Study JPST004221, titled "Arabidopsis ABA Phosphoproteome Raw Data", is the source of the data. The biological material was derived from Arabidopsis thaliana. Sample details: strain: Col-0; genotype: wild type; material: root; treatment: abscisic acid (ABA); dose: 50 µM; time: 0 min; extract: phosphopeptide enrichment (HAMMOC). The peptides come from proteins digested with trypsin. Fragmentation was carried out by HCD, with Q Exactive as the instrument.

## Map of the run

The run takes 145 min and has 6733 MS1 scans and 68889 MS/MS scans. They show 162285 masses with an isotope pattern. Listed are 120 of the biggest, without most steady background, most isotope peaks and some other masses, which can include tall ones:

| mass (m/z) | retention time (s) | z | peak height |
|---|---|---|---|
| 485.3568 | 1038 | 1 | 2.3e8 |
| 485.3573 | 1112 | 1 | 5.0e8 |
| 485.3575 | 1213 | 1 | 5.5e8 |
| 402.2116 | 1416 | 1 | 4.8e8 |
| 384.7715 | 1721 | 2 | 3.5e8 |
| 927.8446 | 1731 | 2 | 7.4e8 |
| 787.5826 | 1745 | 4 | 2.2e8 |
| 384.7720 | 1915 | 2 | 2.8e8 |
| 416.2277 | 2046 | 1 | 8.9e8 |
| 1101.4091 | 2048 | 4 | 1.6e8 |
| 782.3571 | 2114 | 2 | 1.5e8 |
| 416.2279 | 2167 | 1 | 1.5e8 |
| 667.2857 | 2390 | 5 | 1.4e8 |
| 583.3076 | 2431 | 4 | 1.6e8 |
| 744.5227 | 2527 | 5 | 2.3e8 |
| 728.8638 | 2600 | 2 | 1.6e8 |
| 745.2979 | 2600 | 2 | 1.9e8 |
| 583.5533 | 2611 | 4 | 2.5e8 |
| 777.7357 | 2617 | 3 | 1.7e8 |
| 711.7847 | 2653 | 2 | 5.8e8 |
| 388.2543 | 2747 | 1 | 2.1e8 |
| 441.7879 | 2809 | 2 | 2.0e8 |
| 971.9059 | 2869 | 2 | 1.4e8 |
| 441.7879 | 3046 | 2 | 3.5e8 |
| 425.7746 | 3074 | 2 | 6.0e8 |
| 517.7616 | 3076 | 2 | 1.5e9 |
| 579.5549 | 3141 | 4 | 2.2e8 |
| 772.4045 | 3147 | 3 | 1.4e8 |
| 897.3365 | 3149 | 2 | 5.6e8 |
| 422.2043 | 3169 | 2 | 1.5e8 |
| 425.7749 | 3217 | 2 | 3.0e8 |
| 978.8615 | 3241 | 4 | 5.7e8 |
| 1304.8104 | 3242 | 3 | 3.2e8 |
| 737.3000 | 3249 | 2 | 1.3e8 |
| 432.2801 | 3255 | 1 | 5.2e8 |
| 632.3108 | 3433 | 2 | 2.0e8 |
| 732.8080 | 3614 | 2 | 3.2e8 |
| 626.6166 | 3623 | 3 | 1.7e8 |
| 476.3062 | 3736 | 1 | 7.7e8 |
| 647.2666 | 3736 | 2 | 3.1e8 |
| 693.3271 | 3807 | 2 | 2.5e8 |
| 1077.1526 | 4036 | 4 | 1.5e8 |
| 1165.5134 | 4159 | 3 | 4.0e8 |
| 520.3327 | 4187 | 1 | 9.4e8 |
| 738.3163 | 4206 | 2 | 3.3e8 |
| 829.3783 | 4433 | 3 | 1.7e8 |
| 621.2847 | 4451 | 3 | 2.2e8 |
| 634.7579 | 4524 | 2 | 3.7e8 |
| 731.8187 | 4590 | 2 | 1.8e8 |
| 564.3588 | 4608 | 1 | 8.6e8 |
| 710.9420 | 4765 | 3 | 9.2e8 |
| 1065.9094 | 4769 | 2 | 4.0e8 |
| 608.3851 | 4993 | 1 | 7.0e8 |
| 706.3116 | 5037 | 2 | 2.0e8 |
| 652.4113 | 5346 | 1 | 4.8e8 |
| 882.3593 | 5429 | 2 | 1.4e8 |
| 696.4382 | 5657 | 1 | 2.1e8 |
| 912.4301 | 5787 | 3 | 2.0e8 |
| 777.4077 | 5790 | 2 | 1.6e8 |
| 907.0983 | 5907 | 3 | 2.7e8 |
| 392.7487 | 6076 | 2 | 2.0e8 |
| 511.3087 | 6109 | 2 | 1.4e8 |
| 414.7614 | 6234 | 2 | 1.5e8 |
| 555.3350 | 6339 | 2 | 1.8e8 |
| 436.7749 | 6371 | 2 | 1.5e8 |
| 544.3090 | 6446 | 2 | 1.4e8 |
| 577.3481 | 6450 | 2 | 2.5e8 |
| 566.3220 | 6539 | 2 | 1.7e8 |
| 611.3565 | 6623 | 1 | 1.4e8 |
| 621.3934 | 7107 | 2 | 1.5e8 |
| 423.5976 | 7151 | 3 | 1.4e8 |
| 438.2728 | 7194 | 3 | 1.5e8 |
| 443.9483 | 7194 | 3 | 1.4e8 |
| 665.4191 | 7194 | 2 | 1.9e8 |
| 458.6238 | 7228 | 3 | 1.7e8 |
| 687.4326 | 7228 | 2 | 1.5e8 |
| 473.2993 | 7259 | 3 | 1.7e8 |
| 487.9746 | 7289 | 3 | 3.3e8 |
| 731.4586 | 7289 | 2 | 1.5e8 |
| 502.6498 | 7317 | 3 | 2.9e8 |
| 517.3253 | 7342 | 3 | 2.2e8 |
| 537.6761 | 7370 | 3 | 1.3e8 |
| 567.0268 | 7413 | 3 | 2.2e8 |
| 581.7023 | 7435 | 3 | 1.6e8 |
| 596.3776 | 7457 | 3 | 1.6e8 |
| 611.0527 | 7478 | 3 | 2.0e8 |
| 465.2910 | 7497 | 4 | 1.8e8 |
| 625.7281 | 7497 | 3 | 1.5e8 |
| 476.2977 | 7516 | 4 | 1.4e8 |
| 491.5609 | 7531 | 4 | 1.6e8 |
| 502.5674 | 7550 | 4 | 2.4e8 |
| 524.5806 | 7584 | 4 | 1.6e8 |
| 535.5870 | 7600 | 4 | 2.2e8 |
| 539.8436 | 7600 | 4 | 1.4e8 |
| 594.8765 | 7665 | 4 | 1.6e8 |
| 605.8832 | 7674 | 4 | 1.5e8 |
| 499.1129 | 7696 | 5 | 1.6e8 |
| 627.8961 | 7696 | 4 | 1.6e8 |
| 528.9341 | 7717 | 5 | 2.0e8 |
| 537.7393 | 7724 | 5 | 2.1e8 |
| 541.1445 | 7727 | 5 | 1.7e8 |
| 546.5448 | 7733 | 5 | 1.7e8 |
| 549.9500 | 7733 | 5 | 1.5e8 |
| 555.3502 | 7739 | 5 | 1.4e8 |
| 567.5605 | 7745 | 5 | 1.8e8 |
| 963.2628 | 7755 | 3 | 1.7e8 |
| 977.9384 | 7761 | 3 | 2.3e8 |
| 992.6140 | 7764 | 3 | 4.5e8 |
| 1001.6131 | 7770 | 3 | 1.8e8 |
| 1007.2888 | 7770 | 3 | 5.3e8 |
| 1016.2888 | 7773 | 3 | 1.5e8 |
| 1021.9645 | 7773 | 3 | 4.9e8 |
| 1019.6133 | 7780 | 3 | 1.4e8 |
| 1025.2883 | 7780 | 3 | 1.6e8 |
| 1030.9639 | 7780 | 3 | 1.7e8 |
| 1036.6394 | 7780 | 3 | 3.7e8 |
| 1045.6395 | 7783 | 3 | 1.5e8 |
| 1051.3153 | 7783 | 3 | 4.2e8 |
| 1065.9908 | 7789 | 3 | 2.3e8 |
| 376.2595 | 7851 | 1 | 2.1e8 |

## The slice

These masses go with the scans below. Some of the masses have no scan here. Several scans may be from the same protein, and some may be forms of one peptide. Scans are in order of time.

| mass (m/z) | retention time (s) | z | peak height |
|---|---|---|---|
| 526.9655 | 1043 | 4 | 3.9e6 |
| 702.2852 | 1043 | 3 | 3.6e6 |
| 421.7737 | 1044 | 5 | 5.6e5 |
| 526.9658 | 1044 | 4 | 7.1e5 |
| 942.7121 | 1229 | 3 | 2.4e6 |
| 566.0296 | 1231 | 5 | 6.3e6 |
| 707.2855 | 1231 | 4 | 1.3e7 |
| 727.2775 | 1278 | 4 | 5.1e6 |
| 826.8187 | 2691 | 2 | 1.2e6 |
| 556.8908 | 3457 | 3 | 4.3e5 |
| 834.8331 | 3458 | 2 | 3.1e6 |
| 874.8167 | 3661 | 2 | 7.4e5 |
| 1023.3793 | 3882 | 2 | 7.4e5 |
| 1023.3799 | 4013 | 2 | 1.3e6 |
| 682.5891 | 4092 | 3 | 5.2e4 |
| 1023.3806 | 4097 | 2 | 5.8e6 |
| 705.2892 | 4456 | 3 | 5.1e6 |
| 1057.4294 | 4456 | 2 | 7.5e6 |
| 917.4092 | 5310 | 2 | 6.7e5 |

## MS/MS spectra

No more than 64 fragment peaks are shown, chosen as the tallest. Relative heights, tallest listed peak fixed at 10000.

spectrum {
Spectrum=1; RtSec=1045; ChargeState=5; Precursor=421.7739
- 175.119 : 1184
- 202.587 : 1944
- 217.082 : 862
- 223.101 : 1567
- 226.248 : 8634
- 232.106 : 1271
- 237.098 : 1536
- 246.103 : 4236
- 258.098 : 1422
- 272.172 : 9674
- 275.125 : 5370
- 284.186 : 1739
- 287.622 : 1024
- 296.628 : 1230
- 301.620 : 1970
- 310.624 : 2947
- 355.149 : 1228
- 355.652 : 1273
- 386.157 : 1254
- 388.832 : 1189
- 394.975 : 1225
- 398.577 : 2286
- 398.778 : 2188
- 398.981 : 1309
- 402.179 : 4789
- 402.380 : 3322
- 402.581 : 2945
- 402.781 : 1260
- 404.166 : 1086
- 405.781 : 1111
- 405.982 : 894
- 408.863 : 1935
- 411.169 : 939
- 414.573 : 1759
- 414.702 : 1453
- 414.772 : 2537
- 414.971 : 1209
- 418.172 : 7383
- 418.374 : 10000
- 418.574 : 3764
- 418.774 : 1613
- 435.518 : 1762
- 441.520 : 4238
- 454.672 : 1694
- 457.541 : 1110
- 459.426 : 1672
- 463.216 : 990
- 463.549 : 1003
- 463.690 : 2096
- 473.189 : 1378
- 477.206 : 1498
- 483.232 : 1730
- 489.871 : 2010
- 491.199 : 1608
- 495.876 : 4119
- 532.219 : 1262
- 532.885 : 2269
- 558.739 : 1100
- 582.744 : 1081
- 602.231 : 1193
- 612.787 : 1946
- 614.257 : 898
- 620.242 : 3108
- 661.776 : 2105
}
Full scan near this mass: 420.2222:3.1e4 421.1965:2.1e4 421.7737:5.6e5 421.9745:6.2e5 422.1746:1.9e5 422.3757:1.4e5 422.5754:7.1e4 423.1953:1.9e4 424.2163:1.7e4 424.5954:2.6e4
Peptide candidates:
- HHESEYGTTHSEDRS(ph)PR: very likely
Fragment annotation:
- 418.374: precursor-NH3^5
- 272.172: y2+
- 418.172: precursor-H2O^5
- 275.125: b2+
- 402.179: precursor-H3PO4^5
- 441.520: y11+++
- 246.103: b4++
- 495.876: y12+++
- 418.574: precursor-NH3^5 M+1
- 402.380: precursor-H3PO4^5 M+1
- 620.242: b5+
- 310.624: b5++
- 402.581: precursor-H3PO4^5 M+2
- 661.776: y11++
- 463.690: y7++
- 301.620: b5-H2O++
- 612.787: y11-H3PO4++
- 202.587: b3++
- 483.232: y8-H3PO4++
- 418.774: precursor-NH3^5 M+2
- 491.199: b4+
- 237.098: b4-H2O++
- 414.702: y7-H3PO4++
- 473.189: b4-H2O+
- 355.652: y5++
- 532.219: y8++
- 402.781: precursor-H3PO4^5 M+3
- 386.157: b3-H2O+
- 355.149: y8+++
- 602.231: b5-H2O+
- 388.832: y9+++
- 175.119: y1+
- 404.166: b3+
- 582.744: y9++
- 411.169: y6-H2O++
- 217.082: internal ES

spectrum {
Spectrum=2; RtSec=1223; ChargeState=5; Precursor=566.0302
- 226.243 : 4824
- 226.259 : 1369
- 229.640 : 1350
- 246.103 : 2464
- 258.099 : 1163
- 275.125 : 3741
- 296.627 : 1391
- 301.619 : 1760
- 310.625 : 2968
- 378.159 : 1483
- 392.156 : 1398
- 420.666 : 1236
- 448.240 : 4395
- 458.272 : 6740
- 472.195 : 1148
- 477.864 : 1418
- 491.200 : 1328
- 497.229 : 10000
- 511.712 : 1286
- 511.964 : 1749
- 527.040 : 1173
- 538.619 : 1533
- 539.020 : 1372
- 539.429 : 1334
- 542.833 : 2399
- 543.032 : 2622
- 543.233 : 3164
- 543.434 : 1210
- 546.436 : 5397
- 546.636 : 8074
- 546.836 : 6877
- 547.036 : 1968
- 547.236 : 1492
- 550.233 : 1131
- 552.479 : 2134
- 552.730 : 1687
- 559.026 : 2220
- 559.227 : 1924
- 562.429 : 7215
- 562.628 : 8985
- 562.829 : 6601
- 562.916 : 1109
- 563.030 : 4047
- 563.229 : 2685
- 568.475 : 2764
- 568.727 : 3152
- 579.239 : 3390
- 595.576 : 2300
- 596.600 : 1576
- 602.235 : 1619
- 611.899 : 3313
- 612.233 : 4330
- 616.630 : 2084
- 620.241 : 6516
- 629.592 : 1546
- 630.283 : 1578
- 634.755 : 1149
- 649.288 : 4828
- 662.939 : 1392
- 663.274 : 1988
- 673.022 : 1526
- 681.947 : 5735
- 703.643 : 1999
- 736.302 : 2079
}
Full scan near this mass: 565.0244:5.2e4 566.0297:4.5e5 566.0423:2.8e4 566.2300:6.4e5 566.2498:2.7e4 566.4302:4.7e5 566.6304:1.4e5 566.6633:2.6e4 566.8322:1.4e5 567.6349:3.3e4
Relative to scan 1, the neutral mass is about 721.28 Da heavier. The peaks in common include scan 1's b2+, b4+, b4++, b5+ and b5++. Shifted by that mass, divided by the ion's charge: scan 1's y8+++ to 595.576 (y14+++ here), y11+++ to 681.947 (y17+++ here), y12+++ to 736.302 (y18+++ here).
Peptide candidates:
- HHESEYGTTHSEDRS(ph)PRDS(ph)PVSR: likely
- HHESEYGTTHS(ph)EDRSPRDS(ph)PVSR: long shot
The fragments leave the site open.
Fragment annotation for the leading candidate:
- 497.229: y8++
- 562.628: precursor-NH3^5
- 546.636: precursor-H3PO4^5 M+1
- 562.429: precursor-H2O^5
- 546.836: precursor-H3PO4^5 M+2
- 458.272: y4+
- 562.829: precursor-NH3^5 M+1
- 620.241: b5+
- 681.947: y17+++
- 546.436: precursor-H3PO4^5
- 448.240: y8-H3PO4++
- 612.233: b15+++ M+1
- 563.030: precursor-NH3^5 M+2
- 275.125: b2+
- 611.899: b15+++
- 310.625: b5++
- 563.229: precursor-NH3^5 M+3
- 246.103: b4++
- 595.576: y14+++
- 736.302: y18+++
- 663.274: y16+++ M+1
- 547.036: precursor-H3PO4^5 M+3
- 301.619: b5-H2O++
- 602.235: b5-H2O+
- 538.619: y22^5
- 477.864: y11+++
- 392.156: b6++
- 662.939: y16+++
- 229.640: y4++
- 491.200: b4+
- 420.666: b7++

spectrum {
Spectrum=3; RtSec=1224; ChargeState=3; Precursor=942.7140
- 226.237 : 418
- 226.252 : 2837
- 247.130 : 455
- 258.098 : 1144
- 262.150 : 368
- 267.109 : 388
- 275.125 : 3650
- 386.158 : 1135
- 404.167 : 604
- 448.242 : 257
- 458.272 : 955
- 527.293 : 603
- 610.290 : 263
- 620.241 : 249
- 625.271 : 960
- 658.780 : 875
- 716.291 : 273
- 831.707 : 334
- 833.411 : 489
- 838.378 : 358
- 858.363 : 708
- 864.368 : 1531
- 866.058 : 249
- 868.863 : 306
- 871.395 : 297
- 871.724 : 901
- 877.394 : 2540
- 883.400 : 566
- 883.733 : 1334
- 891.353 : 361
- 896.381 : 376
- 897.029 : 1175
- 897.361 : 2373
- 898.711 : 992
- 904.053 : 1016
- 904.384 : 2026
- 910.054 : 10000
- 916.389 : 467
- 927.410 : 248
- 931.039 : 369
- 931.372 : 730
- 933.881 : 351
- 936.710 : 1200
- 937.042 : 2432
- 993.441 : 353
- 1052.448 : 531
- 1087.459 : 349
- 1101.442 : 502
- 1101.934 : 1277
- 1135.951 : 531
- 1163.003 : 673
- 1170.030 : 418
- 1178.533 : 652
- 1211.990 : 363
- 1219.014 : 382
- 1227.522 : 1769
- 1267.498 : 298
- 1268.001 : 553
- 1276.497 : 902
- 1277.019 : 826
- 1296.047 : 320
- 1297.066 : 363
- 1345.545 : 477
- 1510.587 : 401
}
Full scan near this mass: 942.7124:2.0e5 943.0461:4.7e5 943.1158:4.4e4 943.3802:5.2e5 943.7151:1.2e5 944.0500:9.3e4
Compared with scan 1, the neutral mass is about 721.29 Da heavier. The peaks in common include scan 1's b2+, b3+ and b5+. Moved by the same mass, divided by the ion's charge: that scan's y2+ to 993.441 (y8+ here), y5++ to 716.291 (y11++ here).
Peptide candidates:
- HHESEYGTTHSEDRS(ph)PRDS(ph)PVSR: near certain
Fragment annotation:
- 910.054: precursor-H3PO4+++
- 275.125: b2+
- 937.042: precursor-NH3+++
- 897.361: y22+++ M+1
- 1227.522: y21-H3PO4++
- 1101.934: b18++ M+1
- 936.710: precursor-H2O+++
- 897.029: y22+++
- 386.158: b3-H2O+
- 625.271: y5+
- 458.272: y4+
- 1276.497: y21++
- 658.780: y10++
- 1163.003: y20-H3PO4++
- 404.167: b3+
- 527.293: y5-H3PO4+
- 1268.001: y21-NH3++
- 1135.951: b19-H3PO4++
- 1052.448: b18-H3PO4++
- 1101.442: b18++
- 247.130: a2+
- 1510.587: b13+
- 267.109: internal HE
- 262.150: y2+
- 1211.990: y20++
- 993.441: y8+
- 1296.047: y22-H3PO4++
- 1267.498: y21-H2O++
- 716.291: y11++
- 448.242: y8-H3PO4++
- 620.241: b5+

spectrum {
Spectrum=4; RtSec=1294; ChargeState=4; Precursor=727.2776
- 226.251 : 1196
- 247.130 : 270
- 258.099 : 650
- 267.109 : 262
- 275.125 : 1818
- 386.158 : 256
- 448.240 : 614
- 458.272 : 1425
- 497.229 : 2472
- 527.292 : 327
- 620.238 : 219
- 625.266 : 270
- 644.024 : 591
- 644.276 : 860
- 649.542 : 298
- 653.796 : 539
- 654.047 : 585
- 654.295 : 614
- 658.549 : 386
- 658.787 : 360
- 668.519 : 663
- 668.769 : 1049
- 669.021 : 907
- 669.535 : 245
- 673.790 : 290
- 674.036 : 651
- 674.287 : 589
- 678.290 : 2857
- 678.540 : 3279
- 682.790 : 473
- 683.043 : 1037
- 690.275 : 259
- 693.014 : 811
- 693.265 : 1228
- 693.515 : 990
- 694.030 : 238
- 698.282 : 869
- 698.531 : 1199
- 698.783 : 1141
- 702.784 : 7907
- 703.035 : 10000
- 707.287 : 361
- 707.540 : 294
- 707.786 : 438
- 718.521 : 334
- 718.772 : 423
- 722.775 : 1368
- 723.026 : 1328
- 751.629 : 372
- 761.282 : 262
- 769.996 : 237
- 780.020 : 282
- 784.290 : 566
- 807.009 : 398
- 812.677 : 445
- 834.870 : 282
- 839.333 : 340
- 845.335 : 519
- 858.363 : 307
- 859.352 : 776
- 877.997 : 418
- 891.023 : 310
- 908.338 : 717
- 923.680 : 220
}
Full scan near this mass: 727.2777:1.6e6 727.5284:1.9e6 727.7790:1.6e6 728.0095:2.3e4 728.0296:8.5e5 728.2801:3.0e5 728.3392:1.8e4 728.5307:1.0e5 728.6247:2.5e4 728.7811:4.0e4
Peptide candidates:
- HHESEYGTTHS(ph)EDRS(ph)PRDS(ph)PVSR: long shot
- HHESEYGTT(ph)HSEDRS(ph)PRDS(ph)PVSR: long shot
- HHESEY(ph)GTTHSEDRS(ph)PRDS(ph)PVSR: long shot
- HHESEYGT(ph)THSEDRS(ph)PRDS(ph)PVSR: long shot
The fragments leave the site open.
Fragment annotation for the leading candidate:
- 703.035: precursor-H3PO4++++ M+1
- 702.784: precursor-H3PO4++++
- 497.229: y8++
- 275.125: b2+
- 458.272: y4+
- 722.775: precursor-H2O++++
- 723.026: precursor-NH3++++
- 693.265: y22++++ M+1
- 693.515: y22++++ M+2
- 693.014: y22++++
- 908.338: b15-H3PO4++
- 448.240: y8-H3PO4++
- 707.786: y11-NH3++
- 877.997: y21+++
- 707.287: y11-H2O++
- 527.292: y5-H3PO4+
- 247.130: a2+
- 625.266: y5+
- 761.282: b18+++
- 386.158: b3-H2O+
- 923.680: y22+++
- 620.238: b5+

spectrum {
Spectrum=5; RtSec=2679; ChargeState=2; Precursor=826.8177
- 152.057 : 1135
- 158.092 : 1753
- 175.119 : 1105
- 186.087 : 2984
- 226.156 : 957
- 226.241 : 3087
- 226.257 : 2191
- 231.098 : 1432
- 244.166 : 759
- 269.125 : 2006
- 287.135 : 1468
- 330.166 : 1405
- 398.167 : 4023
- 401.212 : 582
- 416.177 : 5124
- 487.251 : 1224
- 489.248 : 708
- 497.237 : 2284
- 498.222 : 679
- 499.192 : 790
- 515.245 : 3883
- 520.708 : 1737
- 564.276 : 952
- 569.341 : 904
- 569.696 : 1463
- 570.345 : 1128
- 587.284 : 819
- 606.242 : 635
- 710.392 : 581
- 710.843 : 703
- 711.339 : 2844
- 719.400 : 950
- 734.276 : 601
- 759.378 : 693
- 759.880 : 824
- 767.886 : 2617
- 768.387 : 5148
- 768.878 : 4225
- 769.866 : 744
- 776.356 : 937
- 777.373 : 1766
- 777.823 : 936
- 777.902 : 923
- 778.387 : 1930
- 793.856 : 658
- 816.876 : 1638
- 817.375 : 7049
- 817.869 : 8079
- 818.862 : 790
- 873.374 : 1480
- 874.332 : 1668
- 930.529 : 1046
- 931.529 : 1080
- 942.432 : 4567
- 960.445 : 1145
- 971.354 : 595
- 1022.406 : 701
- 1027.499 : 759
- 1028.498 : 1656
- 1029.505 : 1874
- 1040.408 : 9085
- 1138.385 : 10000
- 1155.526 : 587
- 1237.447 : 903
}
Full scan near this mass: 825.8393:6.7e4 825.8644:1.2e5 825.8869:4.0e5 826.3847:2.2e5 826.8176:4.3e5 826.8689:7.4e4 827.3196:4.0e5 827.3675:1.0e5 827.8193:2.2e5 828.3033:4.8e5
Peptide candidates:
- NATEVPS(ph)PDYS(ph)QGK: near certain
Fragment annotation:
- 1138.385: y9+
- 1040.408: y9-H3PO4+
- 416.177: b4+
- 398.167: b4-H2O+
- 515.245: b5+
- 186.087: b2+
- 497.237: b5-H2O+
- 269.125: b3-H2O+
- 158.092: a2+
- 520.708: y9-H3PO4++
- 874.332: y7+
- 287.135: b3+
- 569.696: y9++
- 231.098: internal TE
- 330.166: internal TEV
- 487.251: a5+
- 564.276: y5-H3PO4+
- 776.356: y7-H3PO4+
- 777.823: precursor-H3PO4++
- 1237.447: y10+
- 499.192: y4+
- 498.222: b5-NH3+
- 734.276: y12++
- 401.212: y4-H3PO4+

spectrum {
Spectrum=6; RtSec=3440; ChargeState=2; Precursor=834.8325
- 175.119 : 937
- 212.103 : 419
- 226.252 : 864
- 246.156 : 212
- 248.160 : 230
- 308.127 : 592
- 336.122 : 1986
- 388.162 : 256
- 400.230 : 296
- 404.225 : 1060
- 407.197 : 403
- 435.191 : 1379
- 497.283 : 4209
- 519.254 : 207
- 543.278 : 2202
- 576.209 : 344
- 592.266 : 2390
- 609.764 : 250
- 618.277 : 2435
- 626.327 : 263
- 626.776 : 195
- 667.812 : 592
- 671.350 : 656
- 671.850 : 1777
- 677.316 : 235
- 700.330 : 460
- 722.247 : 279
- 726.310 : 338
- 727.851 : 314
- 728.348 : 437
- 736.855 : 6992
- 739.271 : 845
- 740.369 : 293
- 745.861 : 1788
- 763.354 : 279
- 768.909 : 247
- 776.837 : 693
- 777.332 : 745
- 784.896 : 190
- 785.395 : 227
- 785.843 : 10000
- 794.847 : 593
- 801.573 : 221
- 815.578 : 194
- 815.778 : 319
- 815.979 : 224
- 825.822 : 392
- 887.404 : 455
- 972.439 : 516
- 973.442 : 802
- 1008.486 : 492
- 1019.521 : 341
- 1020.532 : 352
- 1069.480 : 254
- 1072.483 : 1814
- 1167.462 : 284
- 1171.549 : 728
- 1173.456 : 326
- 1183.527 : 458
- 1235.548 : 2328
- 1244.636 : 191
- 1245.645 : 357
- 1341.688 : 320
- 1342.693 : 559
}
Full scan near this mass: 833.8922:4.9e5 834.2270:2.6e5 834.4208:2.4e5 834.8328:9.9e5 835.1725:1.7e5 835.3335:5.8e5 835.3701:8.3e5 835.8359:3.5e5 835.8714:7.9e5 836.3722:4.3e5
Peptide candidates:
- FGNS(ph)PPRFS(ph)DASAR: very likely
Fragment annotation:
- 785.843: precursor-H3PO4++
- 592.266: y10++
- 543.278: y10-H3PO4++
- 404.225: y4+
- 175.119: y1+
- 1183.527: y10+
- 825.822: precursor-H2O++
- 1167.462: b10-H3PO4+
- 388.162: b4-H3PO4+
- 246.156: y2+
- 519.254: y5+
- 626.776: y11-H3PO4++

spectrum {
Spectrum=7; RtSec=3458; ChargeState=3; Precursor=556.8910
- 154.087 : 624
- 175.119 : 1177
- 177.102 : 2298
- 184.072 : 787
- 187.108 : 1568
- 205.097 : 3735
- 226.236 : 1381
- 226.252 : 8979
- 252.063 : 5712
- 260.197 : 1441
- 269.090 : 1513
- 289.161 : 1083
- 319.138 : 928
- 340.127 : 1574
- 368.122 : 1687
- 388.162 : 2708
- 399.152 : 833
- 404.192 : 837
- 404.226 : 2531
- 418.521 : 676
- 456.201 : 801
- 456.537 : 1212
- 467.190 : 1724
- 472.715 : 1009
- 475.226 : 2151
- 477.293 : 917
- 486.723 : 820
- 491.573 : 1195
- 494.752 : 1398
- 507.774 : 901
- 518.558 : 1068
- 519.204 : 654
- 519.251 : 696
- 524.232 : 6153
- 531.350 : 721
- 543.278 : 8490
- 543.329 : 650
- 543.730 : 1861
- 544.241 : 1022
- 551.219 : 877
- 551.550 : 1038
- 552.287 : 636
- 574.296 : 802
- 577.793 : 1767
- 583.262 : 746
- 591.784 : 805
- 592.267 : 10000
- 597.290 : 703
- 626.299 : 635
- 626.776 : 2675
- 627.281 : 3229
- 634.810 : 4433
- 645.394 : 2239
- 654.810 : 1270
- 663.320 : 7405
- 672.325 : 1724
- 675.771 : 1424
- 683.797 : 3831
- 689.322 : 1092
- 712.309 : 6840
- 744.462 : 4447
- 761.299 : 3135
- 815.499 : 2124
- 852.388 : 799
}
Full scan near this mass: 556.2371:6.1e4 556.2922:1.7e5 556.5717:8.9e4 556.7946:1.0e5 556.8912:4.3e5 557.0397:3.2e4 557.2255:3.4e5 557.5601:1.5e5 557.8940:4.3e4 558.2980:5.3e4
Same neutral mass as scan 6, in a different charge state and at about the same time. Shared peaks include that scan's y1+, y4+, y5+ and y10++.
Peptide candidates:
- FGNS(ph)PPRFS(ph)DASAR: near certain
Fragment annotation:
- 592.267: y10++
- 543.278: y10-H3PO4++
- 712.309: y13-H3PO4++
- 524.232: precursor-H3PO4+++
- 683.797: y12-H3PO4++
- 205.097: b2+
- 627.281: y11-H3PO4++ M+1
- 761.299: y13++
- 388.162: b4-H3PO4+
- 626.776: y11-H3PO4++
- 404.226: y4+
- 177.102: a2+
- 675.771: y11++
- 494.752: y9-H3PO4++
- 175.119: y1+
- 551.550: precursor-NH3+++ M+1
- 319.138: b3+
- 551.219: precursor-NH3+++
- 583.262: y10-H2O++
- 519.251: y5+

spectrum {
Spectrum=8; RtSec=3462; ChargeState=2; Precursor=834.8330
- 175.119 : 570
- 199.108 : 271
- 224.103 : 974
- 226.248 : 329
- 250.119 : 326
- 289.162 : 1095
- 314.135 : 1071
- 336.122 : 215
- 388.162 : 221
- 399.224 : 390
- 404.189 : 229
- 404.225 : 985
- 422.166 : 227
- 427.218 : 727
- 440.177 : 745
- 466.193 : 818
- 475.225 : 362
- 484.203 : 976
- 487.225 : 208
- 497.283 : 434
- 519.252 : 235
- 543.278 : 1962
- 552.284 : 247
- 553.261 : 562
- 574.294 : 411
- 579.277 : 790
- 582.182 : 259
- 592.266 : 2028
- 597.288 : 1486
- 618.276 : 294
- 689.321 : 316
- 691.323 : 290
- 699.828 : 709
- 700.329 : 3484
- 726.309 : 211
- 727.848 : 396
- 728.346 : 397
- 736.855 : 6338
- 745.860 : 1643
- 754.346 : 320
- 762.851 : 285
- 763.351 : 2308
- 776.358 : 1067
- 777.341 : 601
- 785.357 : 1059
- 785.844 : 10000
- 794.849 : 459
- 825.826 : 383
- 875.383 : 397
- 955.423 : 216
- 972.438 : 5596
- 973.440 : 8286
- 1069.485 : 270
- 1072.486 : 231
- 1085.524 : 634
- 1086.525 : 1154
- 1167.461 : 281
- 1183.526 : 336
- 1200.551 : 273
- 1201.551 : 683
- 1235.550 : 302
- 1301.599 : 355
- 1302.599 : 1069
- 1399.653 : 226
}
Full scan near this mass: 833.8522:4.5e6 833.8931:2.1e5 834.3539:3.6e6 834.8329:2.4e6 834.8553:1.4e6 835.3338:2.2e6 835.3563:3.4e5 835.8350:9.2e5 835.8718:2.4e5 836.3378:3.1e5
Same neutral mass as scan 7, at another charge and at about the same time. Shared peaks include that scan's y1+, y4+, y5+ and y10++.
Peptide candidates:
- FGNS(ph)PPRFS(ph)DASAR: very likely
Fragment annotation:
- 785.844: precursor-H3PO4++
- 592.266: y10++
- 543.278: y10-H3PO4++
- 404.225: y4+
- 175.119: y1+
- 825.826: precursor-H2O++
- 1183.526: y10+
- 1167.461: b10-H3PO4+
- 519.252: y5+
- 388.162: b4-H3PO4+

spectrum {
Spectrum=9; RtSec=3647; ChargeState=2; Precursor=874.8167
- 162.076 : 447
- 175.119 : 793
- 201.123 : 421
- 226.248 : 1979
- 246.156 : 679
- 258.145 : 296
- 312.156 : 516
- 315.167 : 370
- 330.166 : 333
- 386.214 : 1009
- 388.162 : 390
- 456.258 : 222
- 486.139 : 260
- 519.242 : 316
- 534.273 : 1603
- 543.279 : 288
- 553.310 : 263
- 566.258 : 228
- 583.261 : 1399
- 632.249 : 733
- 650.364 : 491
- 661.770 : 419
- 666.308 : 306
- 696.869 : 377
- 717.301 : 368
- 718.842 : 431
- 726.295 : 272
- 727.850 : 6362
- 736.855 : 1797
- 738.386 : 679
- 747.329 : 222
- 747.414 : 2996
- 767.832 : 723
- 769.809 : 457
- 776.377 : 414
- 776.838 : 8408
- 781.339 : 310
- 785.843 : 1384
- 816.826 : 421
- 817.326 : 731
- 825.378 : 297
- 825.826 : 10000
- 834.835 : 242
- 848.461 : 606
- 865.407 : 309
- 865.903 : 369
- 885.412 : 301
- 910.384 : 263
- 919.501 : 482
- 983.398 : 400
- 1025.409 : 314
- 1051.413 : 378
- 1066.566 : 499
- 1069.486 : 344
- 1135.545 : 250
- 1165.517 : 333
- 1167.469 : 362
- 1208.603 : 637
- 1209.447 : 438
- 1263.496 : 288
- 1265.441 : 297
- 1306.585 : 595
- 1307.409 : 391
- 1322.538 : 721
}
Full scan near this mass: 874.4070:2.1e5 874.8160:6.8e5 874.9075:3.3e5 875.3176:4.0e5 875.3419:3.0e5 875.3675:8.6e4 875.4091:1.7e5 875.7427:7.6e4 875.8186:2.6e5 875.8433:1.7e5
Compared with scan 8, the neutral mass is about 79.97 Da heavier. Shared peaks include that scan's y1+. Moved by the same mass, divided by the ion's charge: that scan's y10+ to 1263.496, y10++ to 632.249.
Peptide candidates:
- FGNS(ph)PPRFS(ph)DAS(ph)AR: likely
Fragment annotation:
- 825.826: precursor-H3PO4++
- 583.261: y10-H3PO4++
- 386.214: y4-H3PO4+
- 175.119: y1+
- 632.249: y10++
- 246.156: y2+
- 388.162: b4-H3PO4+
- 1167.469: b10-H3PO4+
- 1165.517: y10-H3PO4+
- 1265.441: b10+
- 1263.496: y10+
- 486.139: b4+

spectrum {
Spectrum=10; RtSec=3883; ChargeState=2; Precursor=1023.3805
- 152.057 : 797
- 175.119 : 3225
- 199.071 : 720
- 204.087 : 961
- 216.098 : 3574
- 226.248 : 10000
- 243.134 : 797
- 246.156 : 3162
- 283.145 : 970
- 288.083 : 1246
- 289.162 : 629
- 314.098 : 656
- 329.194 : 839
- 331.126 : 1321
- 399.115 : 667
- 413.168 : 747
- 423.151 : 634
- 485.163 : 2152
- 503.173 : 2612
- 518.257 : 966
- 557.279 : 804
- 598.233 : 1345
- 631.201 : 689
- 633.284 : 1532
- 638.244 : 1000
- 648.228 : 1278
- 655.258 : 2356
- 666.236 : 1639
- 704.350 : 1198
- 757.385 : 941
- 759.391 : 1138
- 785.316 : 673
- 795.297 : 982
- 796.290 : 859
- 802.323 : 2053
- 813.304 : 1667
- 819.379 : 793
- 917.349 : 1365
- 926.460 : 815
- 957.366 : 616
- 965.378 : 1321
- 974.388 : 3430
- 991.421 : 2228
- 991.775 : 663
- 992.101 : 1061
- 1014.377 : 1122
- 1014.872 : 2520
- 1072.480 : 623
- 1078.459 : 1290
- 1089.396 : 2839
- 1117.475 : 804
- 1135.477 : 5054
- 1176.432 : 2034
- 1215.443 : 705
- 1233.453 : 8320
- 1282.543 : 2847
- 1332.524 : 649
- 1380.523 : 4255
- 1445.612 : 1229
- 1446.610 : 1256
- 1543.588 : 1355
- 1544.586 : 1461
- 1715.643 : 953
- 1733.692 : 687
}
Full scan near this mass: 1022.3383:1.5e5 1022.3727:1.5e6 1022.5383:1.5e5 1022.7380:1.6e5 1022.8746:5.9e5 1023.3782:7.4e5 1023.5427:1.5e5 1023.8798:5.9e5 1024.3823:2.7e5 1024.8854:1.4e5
Peptide candidates:
- SQDGDYFGSGDDFGGNT(ph)AR: near certain
Fragment annotation:
- 1233.453: y12+
- 1135.477: y12-H3PO4+
- 1380.523: y13+
- 216.098: b2+
- 974.388: precursor-H3PO4++
- 175.119: y1+
- 246.156: y2+
- 1282.543: y13-H3PO4+
- 1089.396: y10+
- 503.173: b5+
- 1014.872: precursor-NH3++
- 655.258: y6+
- 991.421: y10-H3PO4+
- 485.163: b5-H2O+
- 802.323: y7+
- 1176.432: y11+
- 813.304: b7+
- 666.236: b6+
- 1544.586: y14+ M+1
- 917.349: y8+
- 1543.588: y14+
- 598.233: y5+
- 331.126: b3+
- 1078.459: y11-H3PO4+
- 648.228: b6-H2O+
- 1446.610: y14-H3PO4+ M+1
- 288.083: internal DGD
- 1445.612: y14-H3PO4+
- 704.350: y7-H3PO4+
- 1014.377: b10+
- 638.244: a6+
- 795.297: b7-H2O+
- 1715.643: y16+
- 329.194: y3-H3PO4+
- 557.279: y6-H3PO4+
- 819.379: y8-H3PO4+
- 199.071: b2-NH3+
- 1215.443: y12-H2O+
- 314.098: b3-NH3+
- 957.366: b9+

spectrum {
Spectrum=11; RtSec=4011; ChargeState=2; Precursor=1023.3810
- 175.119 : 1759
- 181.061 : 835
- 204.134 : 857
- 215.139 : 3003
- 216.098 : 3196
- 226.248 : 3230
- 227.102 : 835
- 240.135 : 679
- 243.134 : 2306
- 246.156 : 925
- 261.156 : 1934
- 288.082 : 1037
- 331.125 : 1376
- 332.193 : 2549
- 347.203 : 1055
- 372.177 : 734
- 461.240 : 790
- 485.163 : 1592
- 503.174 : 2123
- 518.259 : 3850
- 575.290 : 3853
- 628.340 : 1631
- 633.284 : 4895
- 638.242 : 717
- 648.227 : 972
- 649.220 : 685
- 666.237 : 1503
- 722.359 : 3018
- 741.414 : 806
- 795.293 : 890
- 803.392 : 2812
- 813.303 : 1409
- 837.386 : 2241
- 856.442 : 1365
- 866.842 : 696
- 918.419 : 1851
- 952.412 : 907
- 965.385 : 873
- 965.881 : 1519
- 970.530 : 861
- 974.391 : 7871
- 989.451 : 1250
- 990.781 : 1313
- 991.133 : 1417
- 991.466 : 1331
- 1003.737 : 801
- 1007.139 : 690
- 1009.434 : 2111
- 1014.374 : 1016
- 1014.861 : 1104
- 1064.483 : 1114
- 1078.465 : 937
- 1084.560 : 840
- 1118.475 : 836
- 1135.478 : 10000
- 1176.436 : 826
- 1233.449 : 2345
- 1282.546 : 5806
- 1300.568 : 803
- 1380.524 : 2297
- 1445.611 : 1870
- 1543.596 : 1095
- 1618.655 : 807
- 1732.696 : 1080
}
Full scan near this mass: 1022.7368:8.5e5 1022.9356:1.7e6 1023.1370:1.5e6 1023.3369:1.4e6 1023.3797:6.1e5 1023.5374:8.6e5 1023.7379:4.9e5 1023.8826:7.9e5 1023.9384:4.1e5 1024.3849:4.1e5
Same precursor as scan 10, but 2 min later. A modification may sit on another residue here, which would move the fragments between the two sites. Shared peaks include that scan's b6+, b7+, y1+, y2+, y11+, y12+, y13+ and y14+.
Peptide candidates:
- SQDGDYFGS(ph)GDDFGGNTAR: near certain
Fragment annotation:
- 1135.478: y12-H3PO4+
- 974.391: precursor-H3PO4++
- 1282.546: y13-H3PO4+
- 575.290: y6+
- 216.098: b2+
- 722.359: y7+
- 1233.449: y12+
- 1380.524: y13+
- 837.386: y8+
- 503.174: b5+
- 1009.434: y10+
- 1445.611: y14-H3PO4+
- 175.119: y1+
- 485.163: b5-H2O+
- 666.237: b6+
- 813.303: b7+
- 331.125: b3+
- 1014.861: precursor-NH3++
- 1543.596: y14+
- 1732.696: y17-H3PO4+
- 347.203: y3+
- 288.082: internal DGD
- 1014.374: precursor-H2O++
- 648.227: b6-H2O+
- 1078.465: y11-H3PO4+
- 246.156: y2+
- 952.412: y9+
- 795.293: b7-H2O+
- 1176.436: y11+
- 638.242: a6+
- 866.842: y17-H3PO4++

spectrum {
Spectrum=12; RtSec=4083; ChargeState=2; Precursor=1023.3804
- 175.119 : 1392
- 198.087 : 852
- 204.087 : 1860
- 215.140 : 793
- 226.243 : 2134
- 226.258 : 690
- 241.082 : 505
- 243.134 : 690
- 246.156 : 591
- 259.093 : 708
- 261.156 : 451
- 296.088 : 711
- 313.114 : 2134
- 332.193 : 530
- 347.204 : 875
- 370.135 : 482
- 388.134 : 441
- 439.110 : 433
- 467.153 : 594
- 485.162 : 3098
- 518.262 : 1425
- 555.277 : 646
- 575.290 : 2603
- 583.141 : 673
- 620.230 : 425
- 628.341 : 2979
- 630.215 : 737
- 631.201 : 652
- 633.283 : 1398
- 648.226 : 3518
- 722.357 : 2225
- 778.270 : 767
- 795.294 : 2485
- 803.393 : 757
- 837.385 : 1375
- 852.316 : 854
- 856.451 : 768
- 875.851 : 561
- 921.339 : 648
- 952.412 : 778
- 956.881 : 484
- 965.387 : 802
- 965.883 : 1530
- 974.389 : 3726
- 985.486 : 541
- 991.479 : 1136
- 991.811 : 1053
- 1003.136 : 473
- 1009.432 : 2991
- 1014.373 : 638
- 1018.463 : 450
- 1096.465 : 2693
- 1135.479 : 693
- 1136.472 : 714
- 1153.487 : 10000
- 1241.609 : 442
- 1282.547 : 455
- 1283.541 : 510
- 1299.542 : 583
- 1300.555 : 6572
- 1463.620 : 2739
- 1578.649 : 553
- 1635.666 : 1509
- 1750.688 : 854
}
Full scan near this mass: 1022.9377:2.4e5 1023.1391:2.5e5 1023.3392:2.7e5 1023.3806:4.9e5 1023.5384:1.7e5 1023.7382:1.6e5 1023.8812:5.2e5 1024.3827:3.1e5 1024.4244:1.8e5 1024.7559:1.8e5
The same precursor as scan 11. A modification may sit on another residue here, which would move the fragments between the two sites. The peaks in common include scan 11's y1+, y2+, y3+, y6+, y7+, y8+, y9+ and y10+.
Peptide candidates:
- S(ph)QDGDYFGSGDDFGGNTAR: near certain
Fragment annotation:
- 1153.487: y12+
- 1300.555: y13+
- 974.389: precursor-H3PO4++
- 648.226: b6-H3PO4+
- 485.162: b5-H3PO4+
- 1009.432: y10+
- 1463.620: y14+
- 1096.465: y11+
- 575.290: y6+
- 795.294: b7-H3PO4+
- 722.357: y7+
- 313.114: b3-H3PO4+
- 1635.666: y16+
- 175.119: y1+
- 837.385: y8+
- 347.204: y3+
- 1750.688: y17+
- 852.316: b8-H3PO4+
- 198.087: b2-H3PO4+
- 952.412: y9+
- 1136.472: y12-H2O+ M+1
- 1135.479: y12-H2O+
- 583.141: b5+
- 1014.373: precursor-H2O++
- 246.156: y2+
- 875.851: y17++
- 1578.649: y15+
- 1283.541: y13-H2O+ M+1
- 370.135: b4-H3PO4+
- 1282.547: y13-H2O+

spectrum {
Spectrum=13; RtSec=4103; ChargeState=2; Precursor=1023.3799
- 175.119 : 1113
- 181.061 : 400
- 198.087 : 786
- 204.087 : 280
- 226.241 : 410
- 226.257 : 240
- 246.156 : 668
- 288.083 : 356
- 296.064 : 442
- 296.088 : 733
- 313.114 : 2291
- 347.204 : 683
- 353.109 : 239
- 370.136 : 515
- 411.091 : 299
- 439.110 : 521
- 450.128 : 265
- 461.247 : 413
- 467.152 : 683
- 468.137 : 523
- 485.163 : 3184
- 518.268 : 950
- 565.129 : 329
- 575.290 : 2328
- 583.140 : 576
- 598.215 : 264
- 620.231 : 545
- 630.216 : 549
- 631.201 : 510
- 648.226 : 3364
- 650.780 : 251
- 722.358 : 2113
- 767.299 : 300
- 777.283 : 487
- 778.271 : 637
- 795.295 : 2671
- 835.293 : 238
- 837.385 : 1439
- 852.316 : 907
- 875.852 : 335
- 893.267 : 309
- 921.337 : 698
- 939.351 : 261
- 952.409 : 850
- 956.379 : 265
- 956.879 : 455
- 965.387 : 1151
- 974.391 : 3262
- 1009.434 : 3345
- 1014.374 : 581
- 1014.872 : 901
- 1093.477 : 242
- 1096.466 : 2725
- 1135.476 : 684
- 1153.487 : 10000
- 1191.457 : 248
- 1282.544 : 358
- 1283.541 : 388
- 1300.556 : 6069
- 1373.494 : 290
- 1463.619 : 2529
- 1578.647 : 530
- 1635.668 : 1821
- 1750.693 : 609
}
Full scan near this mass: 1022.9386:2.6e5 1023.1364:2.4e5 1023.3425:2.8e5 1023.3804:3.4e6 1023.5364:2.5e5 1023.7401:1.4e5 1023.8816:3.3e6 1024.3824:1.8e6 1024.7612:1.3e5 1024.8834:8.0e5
Same precursor as scan 12 and at about the same time. Shared peaks include scan 12's y11+, y12+, y13+, y14+, y15+, y16+, y17+ and y17++.
Peptide candidates:
- S(ph)QDGDYFGSGDDFGGNTAR: near certain
Fragment annotation:
- 1153.487: y12+
- 1300.556: y13+
- 648.226: b6-H3PO4+
- 1009.434: y10+
- 974.391: precursor-H3PO4++
- 485.163: b5-H3PO4+
- 1096.466: y11+
- 795.295: b7-H3PO4+
- 1463.619: y14+
- 575.290: y6+
- 313.114: b3-H3PO4+
- 722.358: y7+
- 1635.668: y16+
- 837.385: y8+
- 175.119: y1+
- 518.268: y5+
- 852.316: b8-H3PO4+
- 1014.872: precursor-NH3++
- 952.409: y9+
- 198.087: b2-H3PO4+
- 1135.476: y12-H2O+
- 347.204: y3+
- 246.156: y2+
- 1750.693: y17+
- 1014.374: precursor-H2O++
- 583.140: b5+
- 1578.647: y15+
- 370.136: b4-H3PO4+
- 296.064: b2+
- 461.247: y4+
- 1283.541: y13-NH3+
- 1282.544: y13-H2O+
- 288.083: internal DGD
- 875.852: y17++
- 565.129: b5-H2O+
- 893.267: b7+
- 411.091: b3+
- 1373.494: b13-H3PO4+
- 939.351: b9-H3PO4+
- 650.780: y13++

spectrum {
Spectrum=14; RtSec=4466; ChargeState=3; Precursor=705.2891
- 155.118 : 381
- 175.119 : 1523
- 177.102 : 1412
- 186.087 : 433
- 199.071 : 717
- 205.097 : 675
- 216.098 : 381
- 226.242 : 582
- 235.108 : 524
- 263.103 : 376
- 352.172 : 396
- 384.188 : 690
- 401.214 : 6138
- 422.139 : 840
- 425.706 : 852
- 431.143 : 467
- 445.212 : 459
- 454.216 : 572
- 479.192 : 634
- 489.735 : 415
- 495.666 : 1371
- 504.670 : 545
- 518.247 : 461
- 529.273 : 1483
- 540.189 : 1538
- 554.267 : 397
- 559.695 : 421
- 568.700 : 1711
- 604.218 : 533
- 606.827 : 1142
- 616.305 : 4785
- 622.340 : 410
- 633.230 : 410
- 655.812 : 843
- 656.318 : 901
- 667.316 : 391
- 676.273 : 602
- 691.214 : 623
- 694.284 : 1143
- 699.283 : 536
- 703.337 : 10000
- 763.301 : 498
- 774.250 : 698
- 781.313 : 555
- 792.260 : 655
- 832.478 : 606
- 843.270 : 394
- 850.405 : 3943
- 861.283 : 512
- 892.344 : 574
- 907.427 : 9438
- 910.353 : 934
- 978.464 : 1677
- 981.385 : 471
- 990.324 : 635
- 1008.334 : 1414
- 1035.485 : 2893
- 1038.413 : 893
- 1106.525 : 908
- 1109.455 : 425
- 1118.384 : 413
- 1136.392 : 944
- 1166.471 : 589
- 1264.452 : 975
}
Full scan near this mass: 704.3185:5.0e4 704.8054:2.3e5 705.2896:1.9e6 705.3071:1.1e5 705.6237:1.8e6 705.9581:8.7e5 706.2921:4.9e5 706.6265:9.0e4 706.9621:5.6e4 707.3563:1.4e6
Peptide candidates:
- FDS(ph)FNTSEAGAGFSSQPER: near certain
Fragment annotation:
- 703.337: y6+
- 907.427: y8+
- 401.214: y3+
- 616.305: y5+
- 850.405: y7+
- 1035.485: y10+
- 978.464: y9+
- 175.119: y1+
- 529.273: y4+
- 1008.334: b8+
- 177.102: internal GF-CO
- 694.284: b6-H3PO4+
- 1264.452: b12+
- 1136.392: b10+
- 910.353: b8-H3PO4+
- 1106.525: y11+
- 1038.413: b10-H3PO4+
- 425.706: y7++
- 774.250: b6-H2O+
- 384.188: y3-NH3+
- 205.097: internal GF
- 792.260: b6+
- 990.324: b8-H2O+
- 479.192: b4-H3PO4+
- 691.214: b5+
- 1166.471: b12-H3PO4+
- 454.216: y8++
- 781.313: b7-H3PO4+
- 699.283: precursor-H2O+++
- 235.108: a2+
- 861.283: b7-H2O+
- 981.385: b9-H3PO4+
- 518.247: y10++
- 445.212: y8-H2O++
- 186.087: internal GAG
- 1109.455: b11-H3PO4+
- 489.735: y9++
- 1118.384: b10-H2O+
- 352.172: y6++
- 216.098: internal NT
- 263.103: b2+

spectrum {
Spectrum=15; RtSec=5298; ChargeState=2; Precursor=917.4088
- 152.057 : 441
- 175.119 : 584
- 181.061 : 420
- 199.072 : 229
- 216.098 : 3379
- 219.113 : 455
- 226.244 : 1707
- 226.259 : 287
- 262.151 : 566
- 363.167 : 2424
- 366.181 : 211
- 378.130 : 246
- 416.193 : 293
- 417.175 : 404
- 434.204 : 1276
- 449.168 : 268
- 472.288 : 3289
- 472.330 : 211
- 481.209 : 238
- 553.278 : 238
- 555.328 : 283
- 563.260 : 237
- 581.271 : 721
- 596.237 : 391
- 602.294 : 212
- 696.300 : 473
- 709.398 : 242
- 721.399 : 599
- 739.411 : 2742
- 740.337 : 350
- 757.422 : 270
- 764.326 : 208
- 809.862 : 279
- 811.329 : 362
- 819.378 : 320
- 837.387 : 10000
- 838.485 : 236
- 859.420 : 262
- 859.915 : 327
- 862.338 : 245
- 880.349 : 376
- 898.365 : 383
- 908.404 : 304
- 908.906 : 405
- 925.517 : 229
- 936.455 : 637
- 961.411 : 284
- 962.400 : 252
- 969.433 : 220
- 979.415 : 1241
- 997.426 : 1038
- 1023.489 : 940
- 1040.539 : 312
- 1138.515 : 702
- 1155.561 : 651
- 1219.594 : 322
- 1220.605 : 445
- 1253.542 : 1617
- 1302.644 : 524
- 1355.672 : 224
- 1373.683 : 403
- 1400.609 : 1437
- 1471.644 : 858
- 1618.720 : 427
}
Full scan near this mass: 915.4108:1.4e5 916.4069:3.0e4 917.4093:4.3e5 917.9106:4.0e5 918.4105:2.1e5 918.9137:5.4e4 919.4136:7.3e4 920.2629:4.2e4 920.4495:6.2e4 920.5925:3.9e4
Peptide candidates:
- SQFAFDDSVPST(ph)PLSR: very likely
- SQFAFDDSVPS(ph)TPLSR: long shot
The fragments leave the site open.
Fragment annotation for the leading candidate:
- 837.387: y7+
- 216.098: b2+
- 472.288: y4+
- 739.411: y7-H3PO4+
- 363.167: b3+
- 1253.542: y11+
- 1400.609: y12+
- 434.204: b4+
- 979.415: b9-H2O+
- 997.426: b9+
- 1023.489: y9+
- 1471.644: y13+
- 581.271: b5+
- 1138.515: y10+
- 1155.561: y11-H3PO4+
- 936.455: y8+
- 175.119: y1+
- 262.151: y2+
- 1302.644: y12-H3PO4+
- 696.300: b6+
- 219.113: internal FA
- 1618.720: y14+
- 908.906: precursor-H2O++ M+1
- 417.175: b4-NH3+
- 1373.683: y13-H3PO4+
- 898.365: b8+
- 880.349: b8-H2O+
- 811.329: b7+
- 740.337: y6+
- 819.378: y7-H2O+
- 1040.539: y10-H3PO4+
- 908.404: precursor-H2O++
- 416.193: b4-H2O+
- 555.328: y5-H3PO4+
- 809.862: y14++
- 449.168: internal AFDD
- 378.130: internal FDD
- 481.209: internal FAFD
- 553.278: a5+
- 563.260: b5-H2O+
- 838.485: y8-H3PO4+
- 199.072: b2-NH3+
- 925.517: y9-H3PO4+
- 969.433: a9+
- 366.181: internal FAF

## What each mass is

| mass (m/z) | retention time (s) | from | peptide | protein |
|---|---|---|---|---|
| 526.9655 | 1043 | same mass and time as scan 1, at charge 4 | HHESEYGTTHSEDRS(ph)PR | ATEH1 |
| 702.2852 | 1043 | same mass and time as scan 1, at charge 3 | HHESEYGTTHSEDRS(ph)PR | ATEH1 |
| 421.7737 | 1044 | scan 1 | HHESEYGTTHSEDRS(ph)PR | ATEH1 |
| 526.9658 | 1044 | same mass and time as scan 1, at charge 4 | HHESEYGTTHSEDRS(ph)PR | ATEH1 |
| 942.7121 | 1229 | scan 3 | HHESEYGTTHSEDRS(ph)PRDS(ph)PVSR | ATEH1 |
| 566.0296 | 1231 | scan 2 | HHESEYGTTHSEDRS(ph)PRDS(ph)PVSR (uncertain) | ATEH1, if the peptide is right |
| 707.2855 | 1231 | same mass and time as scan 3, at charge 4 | HHESEYGTTHSEDRS(ph)PRDS(ph)PVSR | ATEH1 |
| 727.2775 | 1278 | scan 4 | HHESEYGTTHS(ph)EDRS(ph)PRDS(ph)PVSR (only a guess) | ATEH1, if the peptide is right |
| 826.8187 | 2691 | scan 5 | NATEVPS(ph)PDYS(ph)QGK | ATEH1 |
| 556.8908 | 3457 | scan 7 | FGNS(ph)PPRFS(ph)DASAR | ATEH1 |
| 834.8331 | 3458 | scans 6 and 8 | FGNS(ph)PPRFS(ph)DASAR | ATEH1 |
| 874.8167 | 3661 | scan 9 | FGNS(ph)PPRFS(ph)DAS(ph)AR (uncertain) | ATEH1, if the peptide is right |
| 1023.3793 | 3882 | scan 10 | SQDGDYFGSGDDFGGNT(ph)AR | ATEH1 |
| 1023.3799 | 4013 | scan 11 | SQDGDYFGS(ph)GDDFGGNTAR | ATEH1 |
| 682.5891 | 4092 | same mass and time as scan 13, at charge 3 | S(ph)QDGDYFGSGDDFGGNTAR | ATEH1 |
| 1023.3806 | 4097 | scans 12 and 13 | S(ph)QDGDYFGSGDDFGGNTAR | ATEH1 |
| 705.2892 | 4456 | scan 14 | FDS(ph)FNTSEAGAGFSSQPER | ATEH1 |
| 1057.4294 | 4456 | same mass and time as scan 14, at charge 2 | FDS(ph)FNTSEAGAGFSSQPER | ATEH1 |
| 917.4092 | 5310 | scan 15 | SQFAFDDSVPST(ph)PLSR (site uncertain) | ATEH1 |

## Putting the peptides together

- Scans 1, 3, 5, 6, 7, 8, 10, 11, 12, 13, 14 and 15: 7 peptides of Calcium-binding EF hand family protein (ATEH1, Q9LM78). These scans cover residues 759-795, 826-844, 859-888 and 898-916 of its 1019 residues. Scans 2, 4 and 9 may belong here too.